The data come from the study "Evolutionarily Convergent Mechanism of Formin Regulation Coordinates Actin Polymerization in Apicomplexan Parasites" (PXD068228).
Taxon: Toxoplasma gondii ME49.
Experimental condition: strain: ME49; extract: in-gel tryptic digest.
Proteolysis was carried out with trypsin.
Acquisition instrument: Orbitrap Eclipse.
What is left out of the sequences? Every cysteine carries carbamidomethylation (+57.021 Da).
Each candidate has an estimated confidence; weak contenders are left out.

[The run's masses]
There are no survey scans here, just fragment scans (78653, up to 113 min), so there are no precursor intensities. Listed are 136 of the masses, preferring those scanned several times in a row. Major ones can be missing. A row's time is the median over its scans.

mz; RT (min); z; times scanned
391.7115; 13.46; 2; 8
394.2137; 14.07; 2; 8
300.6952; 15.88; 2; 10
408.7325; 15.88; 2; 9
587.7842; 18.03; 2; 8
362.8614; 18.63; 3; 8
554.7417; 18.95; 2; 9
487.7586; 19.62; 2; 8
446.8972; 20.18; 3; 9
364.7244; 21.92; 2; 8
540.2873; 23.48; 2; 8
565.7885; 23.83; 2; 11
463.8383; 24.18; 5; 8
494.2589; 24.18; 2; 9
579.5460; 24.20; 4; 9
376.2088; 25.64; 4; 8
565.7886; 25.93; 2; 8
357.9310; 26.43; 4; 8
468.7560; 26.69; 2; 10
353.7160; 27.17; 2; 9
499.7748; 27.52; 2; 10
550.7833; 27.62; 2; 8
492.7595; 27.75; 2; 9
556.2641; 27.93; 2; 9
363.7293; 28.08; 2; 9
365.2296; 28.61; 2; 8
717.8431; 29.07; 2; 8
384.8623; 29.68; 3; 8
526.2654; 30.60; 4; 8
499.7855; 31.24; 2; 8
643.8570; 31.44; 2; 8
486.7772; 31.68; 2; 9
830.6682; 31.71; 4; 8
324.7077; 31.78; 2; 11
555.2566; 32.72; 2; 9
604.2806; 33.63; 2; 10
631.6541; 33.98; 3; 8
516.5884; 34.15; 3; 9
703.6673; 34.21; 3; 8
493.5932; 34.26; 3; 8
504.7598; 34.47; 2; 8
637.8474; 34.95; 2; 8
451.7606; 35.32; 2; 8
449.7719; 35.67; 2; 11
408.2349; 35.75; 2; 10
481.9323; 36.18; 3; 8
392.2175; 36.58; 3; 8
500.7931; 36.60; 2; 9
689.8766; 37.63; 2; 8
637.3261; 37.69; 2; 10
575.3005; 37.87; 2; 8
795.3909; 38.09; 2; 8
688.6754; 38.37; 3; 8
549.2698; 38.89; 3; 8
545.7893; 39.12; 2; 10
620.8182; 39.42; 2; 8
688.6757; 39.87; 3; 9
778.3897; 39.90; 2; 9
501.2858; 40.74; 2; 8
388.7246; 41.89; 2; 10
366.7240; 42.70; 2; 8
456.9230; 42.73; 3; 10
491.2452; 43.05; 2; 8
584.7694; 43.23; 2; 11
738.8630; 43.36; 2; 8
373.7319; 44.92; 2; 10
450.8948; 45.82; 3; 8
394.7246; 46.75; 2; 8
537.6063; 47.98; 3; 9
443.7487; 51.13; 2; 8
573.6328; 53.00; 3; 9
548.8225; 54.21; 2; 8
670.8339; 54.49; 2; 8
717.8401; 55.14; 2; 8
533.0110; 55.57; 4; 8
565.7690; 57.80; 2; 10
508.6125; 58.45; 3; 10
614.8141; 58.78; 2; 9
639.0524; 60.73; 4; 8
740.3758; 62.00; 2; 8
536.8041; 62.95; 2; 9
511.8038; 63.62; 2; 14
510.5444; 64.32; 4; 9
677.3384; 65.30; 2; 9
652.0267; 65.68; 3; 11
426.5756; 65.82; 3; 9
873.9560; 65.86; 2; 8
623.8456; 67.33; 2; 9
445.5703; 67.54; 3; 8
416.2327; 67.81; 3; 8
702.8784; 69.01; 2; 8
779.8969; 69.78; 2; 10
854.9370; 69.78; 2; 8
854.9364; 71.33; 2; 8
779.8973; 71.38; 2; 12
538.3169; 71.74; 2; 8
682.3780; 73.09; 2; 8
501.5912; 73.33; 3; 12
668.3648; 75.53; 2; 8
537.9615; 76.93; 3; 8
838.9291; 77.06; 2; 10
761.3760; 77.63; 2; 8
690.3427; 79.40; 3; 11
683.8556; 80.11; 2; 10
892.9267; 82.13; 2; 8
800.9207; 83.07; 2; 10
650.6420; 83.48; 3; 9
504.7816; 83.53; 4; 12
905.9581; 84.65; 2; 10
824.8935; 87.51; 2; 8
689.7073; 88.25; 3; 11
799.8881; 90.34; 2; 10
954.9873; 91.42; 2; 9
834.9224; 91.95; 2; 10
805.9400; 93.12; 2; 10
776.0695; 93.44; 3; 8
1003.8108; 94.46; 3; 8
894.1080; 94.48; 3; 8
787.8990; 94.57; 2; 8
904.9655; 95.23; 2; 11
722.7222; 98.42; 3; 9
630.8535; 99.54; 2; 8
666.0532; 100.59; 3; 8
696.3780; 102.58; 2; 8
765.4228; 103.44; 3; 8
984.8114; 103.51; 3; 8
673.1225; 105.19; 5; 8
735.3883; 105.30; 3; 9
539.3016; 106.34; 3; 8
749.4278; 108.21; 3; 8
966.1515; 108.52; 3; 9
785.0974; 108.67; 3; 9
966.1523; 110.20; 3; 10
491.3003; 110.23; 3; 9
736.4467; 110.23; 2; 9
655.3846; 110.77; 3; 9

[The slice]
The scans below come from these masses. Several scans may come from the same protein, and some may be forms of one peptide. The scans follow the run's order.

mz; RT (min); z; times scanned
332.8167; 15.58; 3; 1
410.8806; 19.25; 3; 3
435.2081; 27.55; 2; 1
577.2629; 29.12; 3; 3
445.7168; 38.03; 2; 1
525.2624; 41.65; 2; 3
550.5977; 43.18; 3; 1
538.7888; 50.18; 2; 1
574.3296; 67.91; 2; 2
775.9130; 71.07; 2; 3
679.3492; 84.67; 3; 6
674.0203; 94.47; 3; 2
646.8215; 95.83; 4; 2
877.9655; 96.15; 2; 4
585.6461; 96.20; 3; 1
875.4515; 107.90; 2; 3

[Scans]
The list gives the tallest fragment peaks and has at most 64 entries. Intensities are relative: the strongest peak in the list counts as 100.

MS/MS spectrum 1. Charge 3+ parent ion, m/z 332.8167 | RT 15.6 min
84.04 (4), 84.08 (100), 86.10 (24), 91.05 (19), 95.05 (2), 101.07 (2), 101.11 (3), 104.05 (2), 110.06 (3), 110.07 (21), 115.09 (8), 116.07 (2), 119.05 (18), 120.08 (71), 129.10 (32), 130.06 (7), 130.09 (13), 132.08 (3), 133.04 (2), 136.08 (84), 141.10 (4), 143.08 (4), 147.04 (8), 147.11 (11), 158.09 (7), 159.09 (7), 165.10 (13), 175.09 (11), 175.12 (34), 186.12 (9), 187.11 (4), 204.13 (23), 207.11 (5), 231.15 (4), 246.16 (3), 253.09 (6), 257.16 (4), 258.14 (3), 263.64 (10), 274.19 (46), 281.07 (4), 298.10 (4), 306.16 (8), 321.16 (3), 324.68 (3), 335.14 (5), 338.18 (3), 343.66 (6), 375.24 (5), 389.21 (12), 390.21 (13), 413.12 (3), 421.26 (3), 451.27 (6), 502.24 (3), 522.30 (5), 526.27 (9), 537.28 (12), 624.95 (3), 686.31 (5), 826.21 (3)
Annotation:
imm. Y 136.08
imm. F 120.08
y(2) 274.19
y(1) 175.12
imm. H 110.07
y(3) 389.21
y(4)++ 263.64
y(4) 526.27
y(1)-NH3 158.09
y(5)++ 343.66
HD internal 253.09
y(5) 686.31
y(5)-NH3++ 335.14
y(2)-NH3 257.16
CH internal 298.10
CHD internal 413.12
imm. C(cam) 133.04
Call: YFCHDVR, 0.99

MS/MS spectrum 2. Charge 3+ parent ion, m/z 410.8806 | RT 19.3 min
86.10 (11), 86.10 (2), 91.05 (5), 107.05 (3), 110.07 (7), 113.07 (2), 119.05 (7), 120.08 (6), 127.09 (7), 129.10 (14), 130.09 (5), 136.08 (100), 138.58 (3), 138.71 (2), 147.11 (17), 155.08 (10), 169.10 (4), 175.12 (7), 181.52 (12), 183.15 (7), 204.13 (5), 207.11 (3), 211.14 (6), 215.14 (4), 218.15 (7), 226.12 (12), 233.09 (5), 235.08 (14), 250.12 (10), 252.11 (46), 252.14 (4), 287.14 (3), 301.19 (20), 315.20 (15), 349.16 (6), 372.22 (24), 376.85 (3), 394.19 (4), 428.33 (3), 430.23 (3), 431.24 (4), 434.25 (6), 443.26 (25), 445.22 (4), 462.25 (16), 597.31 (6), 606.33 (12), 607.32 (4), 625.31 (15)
Annotation:
imm. Y 136.08
b(2) 252.11
y(5) 443.26
y(4) 372.22
y(1) 147.11
b(4) 462.25
b(5) 625.31
y(3) 315.20
b(2)-NH3 235.08
y(1)-H2O 129.10
AGP internal 226.12
y(6) 606.33
imm. L/I 86.10
GP internal 155.08
GP-CO internal 127.09
PI-CO internal 183.15
y(2) 218.15
imm. H 110.07
a(5) 597.31
b(3) 349.16
a(4) 434.25
PI internal 211.14
y(1)-NH3 130.09
b(4)-NH3 445.22
PA internal 169.10
Call: NHPIYYAGPAK, 0.99

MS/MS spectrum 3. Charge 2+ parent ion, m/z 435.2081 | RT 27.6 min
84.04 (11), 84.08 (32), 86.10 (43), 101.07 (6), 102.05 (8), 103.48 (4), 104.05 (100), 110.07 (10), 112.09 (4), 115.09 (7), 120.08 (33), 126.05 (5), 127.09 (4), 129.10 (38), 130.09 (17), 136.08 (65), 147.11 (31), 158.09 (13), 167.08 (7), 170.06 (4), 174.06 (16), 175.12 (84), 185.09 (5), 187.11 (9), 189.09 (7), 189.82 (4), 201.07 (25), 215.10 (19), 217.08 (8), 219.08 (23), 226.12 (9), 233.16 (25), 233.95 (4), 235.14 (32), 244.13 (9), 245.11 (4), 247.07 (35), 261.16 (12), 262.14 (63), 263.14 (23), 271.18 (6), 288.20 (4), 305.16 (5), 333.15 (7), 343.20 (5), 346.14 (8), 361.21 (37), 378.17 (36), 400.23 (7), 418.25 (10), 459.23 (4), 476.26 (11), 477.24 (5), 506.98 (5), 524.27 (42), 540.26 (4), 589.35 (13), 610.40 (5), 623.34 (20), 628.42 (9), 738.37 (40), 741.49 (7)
Annotation:
imm. M 104.05
imm. Y 136.08
y(2) 262.14
y(4) 524.27
y(6) 738.37
y(1)-H2O 129.10
y(3) 361.21
DVY internal 378.17
b(2) 247.07
imm. K-NH3 84.08
VY-CO internal 235.14
y(1) 147.11
a(2) 219.08
VY internal 263.14
y(5) 623.34
DV internal 215.10
y(1)-NH3 130.09
DV-CO internal 187.11
y(2)-H2O 244.13
b(3) 346.14
DVYV internal 477.24
y(2)-NH3 245.11
Call: MDVYVDK, 0.99

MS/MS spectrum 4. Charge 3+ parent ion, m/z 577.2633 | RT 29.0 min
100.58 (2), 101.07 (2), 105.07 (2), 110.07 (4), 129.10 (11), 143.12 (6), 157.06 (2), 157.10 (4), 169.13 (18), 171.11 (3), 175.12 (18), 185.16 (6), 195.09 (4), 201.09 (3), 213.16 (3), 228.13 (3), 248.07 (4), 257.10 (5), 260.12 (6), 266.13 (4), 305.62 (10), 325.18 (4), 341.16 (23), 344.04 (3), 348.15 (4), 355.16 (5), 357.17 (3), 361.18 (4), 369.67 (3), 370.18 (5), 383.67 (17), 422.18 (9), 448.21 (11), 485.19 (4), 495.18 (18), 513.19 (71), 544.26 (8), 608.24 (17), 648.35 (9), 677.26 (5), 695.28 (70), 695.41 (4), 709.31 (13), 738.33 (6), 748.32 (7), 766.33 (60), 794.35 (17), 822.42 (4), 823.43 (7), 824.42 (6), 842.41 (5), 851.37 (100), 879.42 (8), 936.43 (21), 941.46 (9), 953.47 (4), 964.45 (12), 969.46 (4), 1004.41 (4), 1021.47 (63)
Annotation:
y(8) 851.37
b(5) 513.19
y(6) 695.28
y(10) 1021.47
b(8) 766.33
b(10) 936.43
y(1) 175.12
b(5)-H2O 495.18
y(5) 608.24
y(7) 794.35
b(8)++ 383.67
b(7) 709.31
y(9) 964.45
VG-CO internal 129.10
y(4) 448.21
b(6)++ 305.62
b(9) 879.42
b(8)-H2O 748.32
GI-CO internal 143.12
a(8) 738.33
b(7)++ 355.16
b(5)++ 257.10
y(6)-H2O 677.26
y(3) 361.18
imm. H 110.07
VG internal 157.10
b(2) 195.09
a(5) 485.19
SC internal 248.07
y(6)++ 348.15
b(3) 266.13
GIG internal 228.13
GI internal 171.11
Call: HGASCPVGIGVSCSADR, 0.99

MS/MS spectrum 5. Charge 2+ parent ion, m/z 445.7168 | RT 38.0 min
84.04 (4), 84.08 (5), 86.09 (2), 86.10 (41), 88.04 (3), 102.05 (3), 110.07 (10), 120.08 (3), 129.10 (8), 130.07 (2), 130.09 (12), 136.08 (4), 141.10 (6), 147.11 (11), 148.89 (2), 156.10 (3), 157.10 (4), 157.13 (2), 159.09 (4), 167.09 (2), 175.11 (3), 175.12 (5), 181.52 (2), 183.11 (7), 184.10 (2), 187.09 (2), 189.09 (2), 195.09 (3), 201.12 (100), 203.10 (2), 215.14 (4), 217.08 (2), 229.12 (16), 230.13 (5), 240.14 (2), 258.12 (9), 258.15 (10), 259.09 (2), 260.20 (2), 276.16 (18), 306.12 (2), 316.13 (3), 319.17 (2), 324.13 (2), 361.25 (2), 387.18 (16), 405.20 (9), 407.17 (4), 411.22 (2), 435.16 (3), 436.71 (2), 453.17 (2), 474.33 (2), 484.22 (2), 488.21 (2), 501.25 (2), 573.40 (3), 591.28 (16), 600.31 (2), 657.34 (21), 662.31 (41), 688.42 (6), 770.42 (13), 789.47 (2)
Annotation:
a(2) 201.12
imm. L/I 86.10
y(5) 662.31
y(2) 276.16
b(2) 229.12
y(3)-H2O 387.18
y(4) 591.28
y(1)-NH3 130.09
y(1) 147.11
y(2)-H2O 258.15
AW internal 258.12
y(3) 405.20
y(1)-H2O 129.10
imm. K-NH3 84.08
AW-CO internal 230.13
imm. E-H2O 84.04
imm. W 159.09
a(1) 88.04
WE internal 316.13
imm. E 102.05
prec-H2O++ 436.71
EE internal 259.09
Call: DLAWEEK, 0.99

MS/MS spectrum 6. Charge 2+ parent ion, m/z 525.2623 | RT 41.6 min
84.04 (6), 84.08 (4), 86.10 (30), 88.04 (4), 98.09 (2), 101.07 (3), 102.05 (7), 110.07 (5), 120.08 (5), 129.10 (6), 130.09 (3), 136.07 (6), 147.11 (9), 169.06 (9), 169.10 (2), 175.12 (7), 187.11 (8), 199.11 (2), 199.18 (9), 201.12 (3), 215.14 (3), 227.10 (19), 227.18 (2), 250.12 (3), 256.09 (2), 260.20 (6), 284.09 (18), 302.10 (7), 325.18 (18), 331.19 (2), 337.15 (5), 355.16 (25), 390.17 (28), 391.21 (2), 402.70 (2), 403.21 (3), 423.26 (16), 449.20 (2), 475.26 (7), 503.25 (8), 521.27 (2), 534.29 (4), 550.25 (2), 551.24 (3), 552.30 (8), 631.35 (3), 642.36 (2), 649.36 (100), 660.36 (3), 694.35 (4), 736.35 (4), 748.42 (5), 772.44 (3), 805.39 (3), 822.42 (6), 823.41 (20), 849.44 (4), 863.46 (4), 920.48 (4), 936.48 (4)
Annotation:
y(5) 649.36
imm. L/I 86.10
PEY internal 390.17
PE internal 227.10
b(3)-H2O 284.09
y(5)++ 325.18
y(3) 423.26
y(1) 147.11
b(2)-H2O 169.06
PEYL internal 503.25
y(4) 552.30
a(1) 102.05
b(3) 302.10
imm. Y 136.07
y(1)-H2O 129.10
imm. E-H2O 84.04
y(2) 260.20
y(6) 748.42
y(4)-H2O 534.29
imm. K-NH3 84.08
imm. D 88.04
y(7) 863.46
y(8) 920.48
y(1)-NH3 130.09
y(5)-H2O 631.35
PE-CO internal 199.11
Call: EGDVPEYLK, 0.99

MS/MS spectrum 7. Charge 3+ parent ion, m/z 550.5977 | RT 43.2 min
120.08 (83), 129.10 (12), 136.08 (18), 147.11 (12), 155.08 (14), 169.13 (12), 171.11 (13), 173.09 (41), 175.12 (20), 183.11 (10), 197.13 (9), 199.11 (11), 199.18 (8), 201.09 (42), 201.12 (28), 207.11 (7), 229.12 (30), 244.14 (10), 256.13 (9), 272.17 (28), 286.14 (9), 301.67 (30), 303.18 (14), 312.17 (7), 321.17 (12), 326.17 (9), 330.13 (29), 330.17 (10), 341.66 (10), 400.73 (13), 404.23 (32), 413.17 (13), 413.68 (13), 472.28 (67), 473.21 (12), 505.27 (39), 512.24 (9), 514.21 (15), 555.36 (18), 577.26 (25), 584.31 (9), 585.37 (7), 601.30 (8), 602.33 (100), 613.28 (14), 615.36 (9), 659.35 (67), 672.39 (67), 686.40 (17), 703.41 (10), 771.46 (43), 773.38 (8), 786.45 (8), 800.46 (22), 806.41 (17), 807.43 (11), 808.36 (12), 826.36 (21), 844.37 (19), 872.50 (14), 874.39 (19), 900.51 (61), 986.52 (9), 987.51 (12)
Annotation:
y(6) 602.33
imm. F 120.08
y(7) 659.35
y(5) 505.27
y(4) 404.23
y(6)++ 301.67
b(9)-H2O 826.36
y(1) 175.12
b(9) 844.37
y(8) 806.41
b(5) 514.21
y(3) 303.18
b(6) 613.28
a(2) 171.11
PEGE internal 413.17
y(7)-H2O++ 321.17
b(2) 199.11
y(7)++ 330.17
y(5)-H2O++ 244.14
PEGEV internal 512.24
y(6)-H2O 584.31
GPT internal 256.13
Call: TPEGEVSGSFGPTTAGR, 0.99

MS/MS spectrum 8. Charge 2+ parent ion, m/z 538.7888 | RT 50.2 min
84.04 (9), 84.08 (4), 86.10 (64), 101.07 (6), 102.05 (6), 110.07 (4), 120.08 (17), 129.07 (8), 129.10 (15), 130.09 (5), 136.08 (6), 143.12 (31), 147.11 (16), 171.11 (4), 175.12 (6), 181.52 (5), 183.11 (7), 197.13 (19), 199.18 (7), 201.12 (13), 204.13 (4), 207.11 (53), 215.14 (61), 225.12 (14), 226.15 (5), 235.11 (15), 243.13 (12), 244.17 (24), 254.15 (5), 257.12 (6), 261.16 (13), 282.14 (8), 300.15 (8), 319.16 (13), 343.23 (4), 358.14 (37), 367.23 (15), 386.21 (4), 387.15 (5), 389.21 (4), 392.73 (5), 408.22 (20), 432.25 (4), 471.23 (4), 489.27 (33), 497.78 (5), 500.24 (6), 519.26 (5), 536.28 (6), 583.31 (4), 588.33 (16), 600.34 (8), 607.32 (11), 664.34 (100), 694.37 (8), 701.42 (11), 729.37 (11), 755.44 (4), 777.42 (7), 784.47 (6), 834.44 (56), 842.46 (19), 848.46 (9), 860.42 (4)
Annotation:
y(7) 664.34
imm. L/I 86.10
a(2) 215.14
y(9) 834.44
IG-CO internal 143.12
y(4) 408.22
imm. F 120.08
y(1) 147.11
y(1)-H2O 129.10
b(2)-H2O 225.12
y(3) 261.16
b(2) 243.13
y(6) 607.32
imm. E-H2O 84.04
b(3) 300.15
b(3)-H2O 282.14
GA internal 129.07
y(8) 777.42
y(5) 536.28
imm. Q 101.07
GAQ internal 257.12
a(1) 102.05
y(5)-NH3 519.26
y(1)-NH3 130.09
imm. K-NH3 84.08
y(2) 204.13
y(8)++ 389.21
IG internal 171.11
Call: EIGIGAQFGGK, 0.99

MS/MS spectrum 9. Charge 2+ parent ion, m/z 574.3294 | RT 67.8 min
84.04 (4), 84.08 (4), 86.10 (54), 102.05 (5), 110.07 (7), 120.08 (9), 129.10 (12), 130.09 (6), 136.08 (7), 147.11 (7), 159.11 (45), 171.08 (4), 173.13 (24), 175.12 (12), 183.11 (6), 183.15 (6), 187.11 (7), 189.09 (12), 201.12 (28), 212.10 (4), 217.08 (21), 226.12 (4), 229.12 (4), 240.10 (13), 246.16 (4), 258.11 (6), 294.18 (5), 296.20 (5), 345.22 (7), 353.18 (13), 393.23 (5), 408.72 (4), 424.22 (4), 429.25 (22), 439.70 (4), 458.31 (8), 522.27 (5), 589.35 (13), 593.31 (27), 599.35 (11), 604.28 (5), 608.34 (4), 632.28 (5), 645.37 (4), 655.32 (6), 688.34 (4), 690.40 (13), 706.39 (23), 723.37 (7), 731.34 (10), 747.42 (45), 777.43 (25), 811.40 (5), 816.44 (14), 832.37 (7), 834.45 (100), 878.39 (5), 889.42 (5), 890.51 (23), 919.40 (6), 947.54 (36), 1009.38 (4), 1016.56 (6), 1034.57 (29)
Annotation:
y(8) 834.45
imm. L/I 86.10
y(7) 747.42
y(9) 947.54
y(10) 1034.57
b(2) 201.12
a(2) 173.13
y(8)-H2O 816.44
y(5) 589.35
y(6) 690.40
y(1) 175.12
y(4) 458.31
y(3) 345.22
y(10)-H2O 1016.56
b(2)-H2O 183.11
b(3)-H2O 296.20
y(2) 246.16
y(8)-H2O++ 408.72
Call: LSLSGTMIVAR, 0.99

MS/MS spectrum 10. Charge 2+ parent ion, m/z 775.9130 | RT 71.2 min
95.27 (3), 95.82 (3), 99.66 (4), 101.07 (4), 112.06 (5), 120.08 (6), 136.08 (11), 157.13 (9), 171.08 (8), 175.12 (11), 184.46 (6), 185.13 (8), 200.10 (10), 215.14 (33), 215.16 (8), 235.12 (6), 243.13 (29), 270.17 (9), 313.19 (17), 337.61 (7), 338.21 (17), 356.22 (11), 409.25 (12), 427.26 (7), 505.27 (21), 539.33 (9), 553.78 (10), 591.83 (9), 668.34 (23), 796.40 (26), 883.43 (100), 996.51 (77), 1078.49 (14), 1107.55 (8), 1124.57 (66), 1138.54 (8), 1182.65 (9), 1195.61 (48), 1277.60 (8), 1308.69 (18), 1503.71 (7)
Annotation:
y(8) 883.43
y(9) 996.51
y(10) 1124.57
y(11) 1195.61
a(2) 215.14
b(2) 243.13
y(7) 796.40
y(6) 668.34
y(5) 505.27
y(12) 1308.69
b(3)-H2O 338.21
LAQ internal 313.19
b(4)-H2O 409.25
imm. Y 136.08
b(3) 356.22
y(1) 175.12
AQ internal 200.10
y(10)-H2O++ 553.78
LA-CO internal 157.13
LA internal 185.13
y(10)-NH3 1107.55
b(4) 427.26
imm. Q 101.07
Call: EILAQLSQYGTATR, 0.99

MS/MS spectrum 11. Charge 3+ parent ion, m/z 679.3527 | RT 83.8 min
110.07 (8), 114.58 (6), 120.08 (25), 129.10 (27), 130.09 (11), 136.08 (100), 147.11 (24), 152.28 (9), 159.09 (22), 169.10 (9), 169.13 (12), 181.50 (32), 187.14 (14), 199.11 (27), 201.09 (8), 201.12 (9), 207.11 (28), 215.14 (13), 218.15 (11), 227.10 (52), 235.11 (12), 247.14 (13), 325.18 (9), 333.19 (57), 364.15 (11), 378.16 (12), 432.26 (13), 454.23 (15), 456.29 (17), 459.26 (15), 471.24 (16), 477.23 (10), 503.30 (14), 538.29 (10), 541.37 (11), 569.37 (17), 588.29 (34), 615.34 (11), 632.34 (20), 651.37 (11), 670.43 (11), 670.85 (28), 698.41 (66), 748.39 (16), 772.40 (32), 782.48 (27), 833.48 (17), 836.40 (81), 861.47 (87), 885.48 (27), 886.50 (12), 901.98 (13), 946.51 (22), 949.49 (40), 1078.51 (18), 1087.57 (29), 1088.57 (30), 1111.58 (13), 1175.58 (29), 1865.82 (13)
Annotation:
imm. Y 136.08
b(7) 861.47
y(7) 836.40
b(6) 698.41
y(2) 333.19
PE internal 227.10
y(8) 949.49
y(10)++ 588.29
y(7)-CH4SO 772.40
b(9) isotope 1088.57
b(9) 1087.57
y(10) 1175.58
PE-CO internal 199.11
y(1)-H2O 129.10
y(1) 147.11
imm. W 159.09
y(5) 632.34
a(7) 833.48
b(4) 456.29
b(5) 569.37
DIIE internal 471.24
y(4) 503.30
y(10)-CH4SO 1111.58
y(3) 432.26
y(1)-NH3 130.09
b(3)-H2O 325.18
EA internal 201.09
Call: KVDIIEYPELGM[Oxidation]EAVWK, 0.99

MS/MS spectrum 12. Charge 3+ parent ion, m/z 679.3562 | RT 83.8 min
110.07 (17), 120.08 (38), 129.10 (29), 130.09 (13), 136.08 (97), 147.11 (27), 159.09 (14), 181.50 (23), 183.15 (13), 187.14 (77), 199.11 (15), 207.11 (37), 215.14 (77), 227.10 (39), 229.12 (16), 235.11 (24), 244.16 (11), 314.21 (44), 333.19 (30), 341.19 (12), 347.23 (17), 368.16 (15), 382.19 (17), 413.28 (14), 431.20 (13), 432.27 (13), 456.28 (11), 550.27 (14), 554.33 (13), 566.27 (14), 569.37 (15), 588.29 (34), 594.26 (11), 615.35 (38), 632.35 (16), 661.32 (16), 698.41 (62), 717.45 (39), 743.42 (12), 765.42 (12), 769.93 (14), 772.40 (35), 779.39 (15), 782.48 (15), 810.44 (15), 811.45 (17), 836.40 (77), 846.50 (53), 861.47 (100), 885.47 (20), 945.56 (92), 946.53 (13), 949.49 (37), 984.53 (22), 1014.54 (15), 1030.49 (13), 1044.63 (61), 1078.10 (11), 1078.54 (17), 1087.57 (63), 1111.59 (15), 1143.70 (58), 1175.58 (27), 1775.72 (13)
Same precursor as scan 11 and at about the same time. Recurring here: that scan's y(1), y(2), y(3), y(5), y(7), y(8), y(10) and y(10)++.
Annotation:
b(7) 861.47
imm. Y 136.08
y(7) 836.40
b(9) 1087.57
b(6) 698.41
y(8) 949.49
y(7)-CH4SO 772.40
y(10)++ 588.29
y(2) 333.19
y(1)-H2O 129.10
y(1) 147.11
y(10) 1175.58
y(9) 1078.54
y(11)-NH3++ 661.32
y(5) 632.35
y(6) 779.39
b(5) 569.37
imm. W 159.09
y(1)-NH3 130.09
y(3) 432.27
b(4) 456.28
Call: KVDIIEYPELGM[Oxidation]EAVWK, 0.90

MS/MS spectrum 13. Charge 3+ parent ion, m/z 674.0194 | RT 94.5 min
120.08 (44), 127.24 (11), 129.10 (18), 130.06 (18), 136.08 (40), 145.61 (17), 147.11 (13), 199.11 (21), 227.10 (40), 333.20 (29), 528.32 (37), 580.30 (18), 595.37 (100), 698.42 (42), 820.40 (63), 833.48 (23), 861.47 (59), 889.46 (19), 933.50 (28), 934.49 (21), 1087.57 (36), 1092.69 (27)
Relative to scan 11, this peptide measures about 16.00 Da lighter. Shared peaks include scan 11's b(6), b(7), b(9), y(1) and y(2). Shifted by that mass, divided by the ion's charge: that scan's y(7) to 820.40, y(8) to 933.50, y(10)++ to 580.30.
Annotation:
y(7) 820.40
b(7) 861.47
b(6) 698.42
imm. Y 136.08
PE internal 227.10
b(9) 1087.57
y(2) 333.20
y(8) 933.50
a(7) 833.48
PE-CO internal 199.11
y(10)++ 580.30
y(1)-H2O 129.10
y(1) 147.11
Call: KVDIIEYPELGMEAVWK, 0.90

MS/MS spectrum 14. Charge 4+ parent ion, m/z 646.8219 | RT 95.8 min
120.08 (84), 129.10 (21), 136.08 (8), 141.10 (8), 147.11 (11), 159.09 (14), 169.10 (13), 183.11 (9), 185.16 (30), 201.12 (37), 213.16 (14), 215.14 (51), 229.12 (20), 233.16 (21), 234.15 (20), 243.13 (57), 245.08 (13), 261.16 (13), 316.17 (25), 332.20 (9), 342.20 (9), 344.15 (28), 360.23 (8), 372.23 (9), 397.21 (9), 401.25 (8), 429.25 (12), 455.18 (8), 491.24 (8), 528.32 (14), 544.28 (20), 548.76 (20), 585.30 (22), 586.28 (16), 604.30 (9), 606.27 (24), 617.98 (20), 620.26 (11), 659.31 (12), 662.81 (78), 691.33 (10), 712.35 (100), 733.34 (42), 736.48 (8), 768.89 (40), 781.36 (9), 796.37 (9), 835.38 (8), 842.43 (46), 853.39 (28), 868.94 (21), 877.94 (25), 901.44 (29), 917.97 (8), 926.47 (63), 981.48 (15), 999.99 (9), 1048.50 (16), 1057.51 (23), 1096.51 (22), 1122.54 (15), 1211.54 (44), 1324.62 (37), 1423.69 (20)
Annotation:
y(12)++ 712.35
imm. F 120.08
y(11)++ 662.81
y(16)++ 926.47
b(2) 243.13
a(2) 215.14
y(14)++ 842.43
y(10) 1211.54
b(6) 733.34
y(13)++ 768.89
EV-CO internal 201.12
y(11) 1324.62
IV-CO internal 185.16
b(8) 901.44
VED internal 344.15
y(7) 853.39
FPA internal 316.17
y(15)++ 877.94
y(10)++ 606.27
y(18)++ 1057.51
y(9) 1096.51
FI-CO internal 233.16
y(15)-H2O++ 868.94
y(1)-H2O 129.10
y(2) 234.15
y(4) 544.28
y(9)++ 548.76
y(16)+++ 617.98
y(12) 1423.69
EV internal 229.12
b(9) 1048.50
b(5) 586.28
y(8) 981.48
IV internal 213.16
PAFIV internal 528.32
ED internal 245.08
PA internal 169.10
FI internal 261.16
y(5) 659.31
PAFI internal 429.25
y(1) 147.11
b(3) 342.20
y(6) 796.37
y(3) 397.21
y(17)++ 999.99
AFI internal 332.20
y(8)++ 491.24
PA-CO internal 141.10
FIV internal 360.23
imm. Y 136.08
y(7)-H2O 835.38
Call: IEVEDFPAFIVIDDKGHDFYSK, 0.99

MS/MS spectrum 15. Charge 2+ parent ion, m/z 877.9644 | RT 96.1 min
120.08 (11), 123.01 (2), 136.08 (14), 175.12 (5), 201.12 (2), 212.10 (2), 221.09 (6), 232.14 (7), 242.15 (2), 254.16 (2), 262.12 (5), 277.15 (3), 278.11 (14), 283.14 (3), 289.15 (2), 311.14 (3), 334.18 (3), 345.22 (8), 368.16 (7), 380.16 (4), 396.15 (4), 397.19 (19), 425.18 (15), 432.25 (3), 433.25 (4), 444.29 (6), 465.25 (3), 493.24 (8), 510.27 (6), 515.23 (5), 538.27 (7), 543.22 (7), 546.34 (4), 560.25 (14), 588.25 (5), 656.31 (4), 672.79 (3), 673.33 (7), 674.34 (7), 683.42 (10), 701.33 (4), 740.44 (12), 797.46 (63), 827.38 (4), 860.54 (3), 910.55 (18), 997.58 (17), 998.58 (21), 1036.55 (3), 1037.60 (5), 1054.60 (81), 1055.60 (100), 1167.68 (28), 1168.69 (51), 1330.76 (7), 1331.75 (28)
Annotation:
y(12) isotope 1055.60
y(12) 1054.60
y(9) 797.46
y(13) 1167.68
y(11) isotope 998.58
a(4) 397.19
y(10) 910.55
y(11) 997.58
b(4) 425.18
b(3) 278.11
a(5) 560.25
imm. Y 136.08
y(8) 740.44
imm. F 120.08
y(7) 683.42
y(3) 345.22
y(2) 232.14
y(14) 1330.76
GFY internal 368.16
a(6) 673.33
y(4) 444.29
b(2) 221.09
y(1) 175.12
GGF internal 262.12
b(5) 588.25
b(6) 701.33
FY-CO internal 283.14
FY internal 311.14
YLG internal 334.18
YL internal 277.15
GGP internal 212.10
SI internal 201.12
AAV internal 242.15
Call: YGGFYLGSIGGPAAVLGR, 0.99

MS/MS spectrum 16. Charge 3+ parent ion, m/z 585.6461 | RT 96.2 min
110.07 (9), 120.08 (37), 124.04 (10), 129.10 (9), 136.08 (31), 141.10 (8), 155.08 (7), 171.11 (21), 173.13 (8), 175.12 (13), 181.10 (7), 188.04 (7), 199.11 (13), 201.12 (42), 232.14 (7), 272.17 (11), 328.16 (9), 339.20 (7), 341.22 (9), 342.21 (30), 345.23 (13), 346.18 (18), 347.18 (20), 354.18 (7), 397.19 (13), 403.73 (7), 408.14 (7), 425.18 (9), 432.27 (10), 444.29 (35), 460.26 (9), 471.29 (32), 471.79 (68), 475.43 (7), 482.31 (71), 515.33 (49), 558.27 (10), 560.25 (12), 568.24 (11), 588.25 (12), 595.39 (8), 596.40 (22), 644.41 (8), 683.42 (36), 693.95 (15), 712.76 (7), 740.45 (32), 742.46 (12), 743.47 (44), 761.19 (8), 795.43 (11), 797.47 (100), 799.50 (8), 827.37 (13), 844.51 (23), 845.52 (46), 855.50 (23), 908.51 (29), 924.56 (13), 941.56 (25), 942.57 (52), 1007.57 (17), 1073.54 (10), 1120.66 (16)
The same neutral mass as scan 15, in a different charge state and at about the same time. Shared peaks include that scan's b(5), y(1), y(2), y(3), y(4), y(7), y(8) and y(9).
Annotation:
y(9) 797.47
y(5) 515.33
imm. F 120.08
y(7) 683.42
y(4) 444.29
y(8) 740.45
imm. Y 136.08
y(7)++ 342.21
b(8)-H2O 827.37
a(4) 397.19
y(3) 345.23
y(1) 175.12
a(5) 560.25
b(5) 588.25
AVLG internal 341.22
b(4) 425.18
y(2) 232.14
PAAV internal 339.20
Call: YGGFYLGSIGGPAAVLGR, 0.99

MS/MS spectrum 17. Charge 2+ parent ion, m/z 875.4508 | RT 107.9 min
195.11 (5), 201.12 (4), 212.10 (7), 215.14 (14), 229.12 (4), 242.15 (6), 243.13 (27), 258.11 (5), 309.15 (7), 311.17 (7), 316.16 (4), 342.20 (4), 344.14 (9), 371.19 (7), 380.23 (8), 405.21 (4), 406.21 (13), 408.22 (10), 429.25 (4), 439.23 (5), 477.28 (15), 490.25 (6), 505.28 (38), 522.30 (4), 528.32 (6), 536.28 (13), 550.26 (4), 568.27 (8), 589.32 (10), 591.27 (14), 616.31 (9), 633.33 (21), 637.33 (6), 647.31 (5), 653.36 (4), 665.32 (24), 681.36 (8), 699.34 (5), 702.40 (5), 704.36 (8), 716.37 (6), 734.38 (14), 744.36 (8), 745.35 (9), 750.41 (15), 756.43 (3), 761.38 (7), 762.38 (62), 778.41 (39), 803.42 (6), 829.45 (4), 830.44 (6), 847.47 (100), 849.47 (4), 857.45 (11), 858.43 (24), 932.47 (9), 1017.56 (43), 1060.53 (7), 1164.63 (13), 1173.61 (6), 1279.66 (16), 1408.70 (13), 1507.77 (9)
Against scan 14, the neutral mass is about 834.37 Da lighter. The peaks in common include scan 14's b(2) and b(3). Shifted by that mass: scan 14's y(11) to 490.25 (y(4) here), y(12) to 589.32 (y(5) here).
Annotation:
y(9) 1017.56
b(2) 243.13
y(11) 1279.66
a(2) 215.14
y(12) 1408.70
y(10) 1164.63
y(5) 589.32
y(13) 1507.77
VED internal 344.14
y(4) 490.25
PAFIV internal 528.32
y(6) 702.40
PAFI internal 429.25
b(3) 342.20
FPA internal 316.16
y(7) 849.47
Call: IEVEDFPAFIVIDDK, 0.99

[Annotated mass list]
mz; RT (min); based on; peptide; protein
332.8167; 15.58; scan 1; YFCHDVR; Fumarate hydratase (S8EVV6)
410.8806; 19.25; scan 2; NHPIYYAGPAK; Fumarate hydratase (S8EVV6)
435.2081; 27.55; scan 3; MDVYVDK; Fumarate hydratase (S8EVV6)
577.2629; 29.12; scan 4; HGASCPVGIGVSCSADR; Fumarate hydratase (S8EVV6)
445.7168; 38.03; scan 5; DLAWEEK; Fumarate hydratase (S8EVV6)
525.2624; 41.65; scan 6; EGDVPEYLK; Fumarate hydratase (S8EVV6)
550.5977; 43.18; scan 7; TPEGEVSGSFGPTTAGR; Fumarate hydratase (S8EVV6)
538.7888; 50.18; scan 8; EIGIGAQFGGK; Fumarate hydratase (S8EVV6)
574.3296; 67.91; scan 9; LSLSGTMIVAR; Fumarate hydratase (S8EVV6)
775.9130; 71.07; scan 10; EILAQLSQYGTATR; Fumarate hydratase (S8EVV6)
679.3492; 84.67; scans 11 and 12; KVDIIEYPELGM[Oxidation]EAVWK; Fumarate hydratase (S8EVV6)
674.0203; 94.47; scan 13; KVDIIEYPELGMEAVWK; Fumarate hydratase (S8EVV6)
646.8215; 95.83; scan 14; IEVEDFPAFIVIDDKGHDFYSK; Fumarate hydratase (S8EVV6)
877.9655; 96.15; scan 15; YGGFYLGSIGGPAAVLGR; Fumarate hydratase (S8EVV6)
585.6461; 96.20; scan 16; YGGFYLGSIGGPAAVLGR; Fumarate hydratase (S8EVV6)
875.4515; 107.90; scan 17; IEVEDFPAFIVIDDK; Fumarate hydratase (S8EVV6)

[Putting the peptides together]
- Scans 1, 2, 3, 4, 5, 6, 7, 8, 9, 10, 11, 12, 13, 14, 15, 16 and 17: 14 peptides of Fumarate hydratase (TGME49_267330, S8EVV6). These scans cover residues 499-505, 512-529, 536-552, 605-629, 643-686, 713-730 and 735-773 of its 776 residues.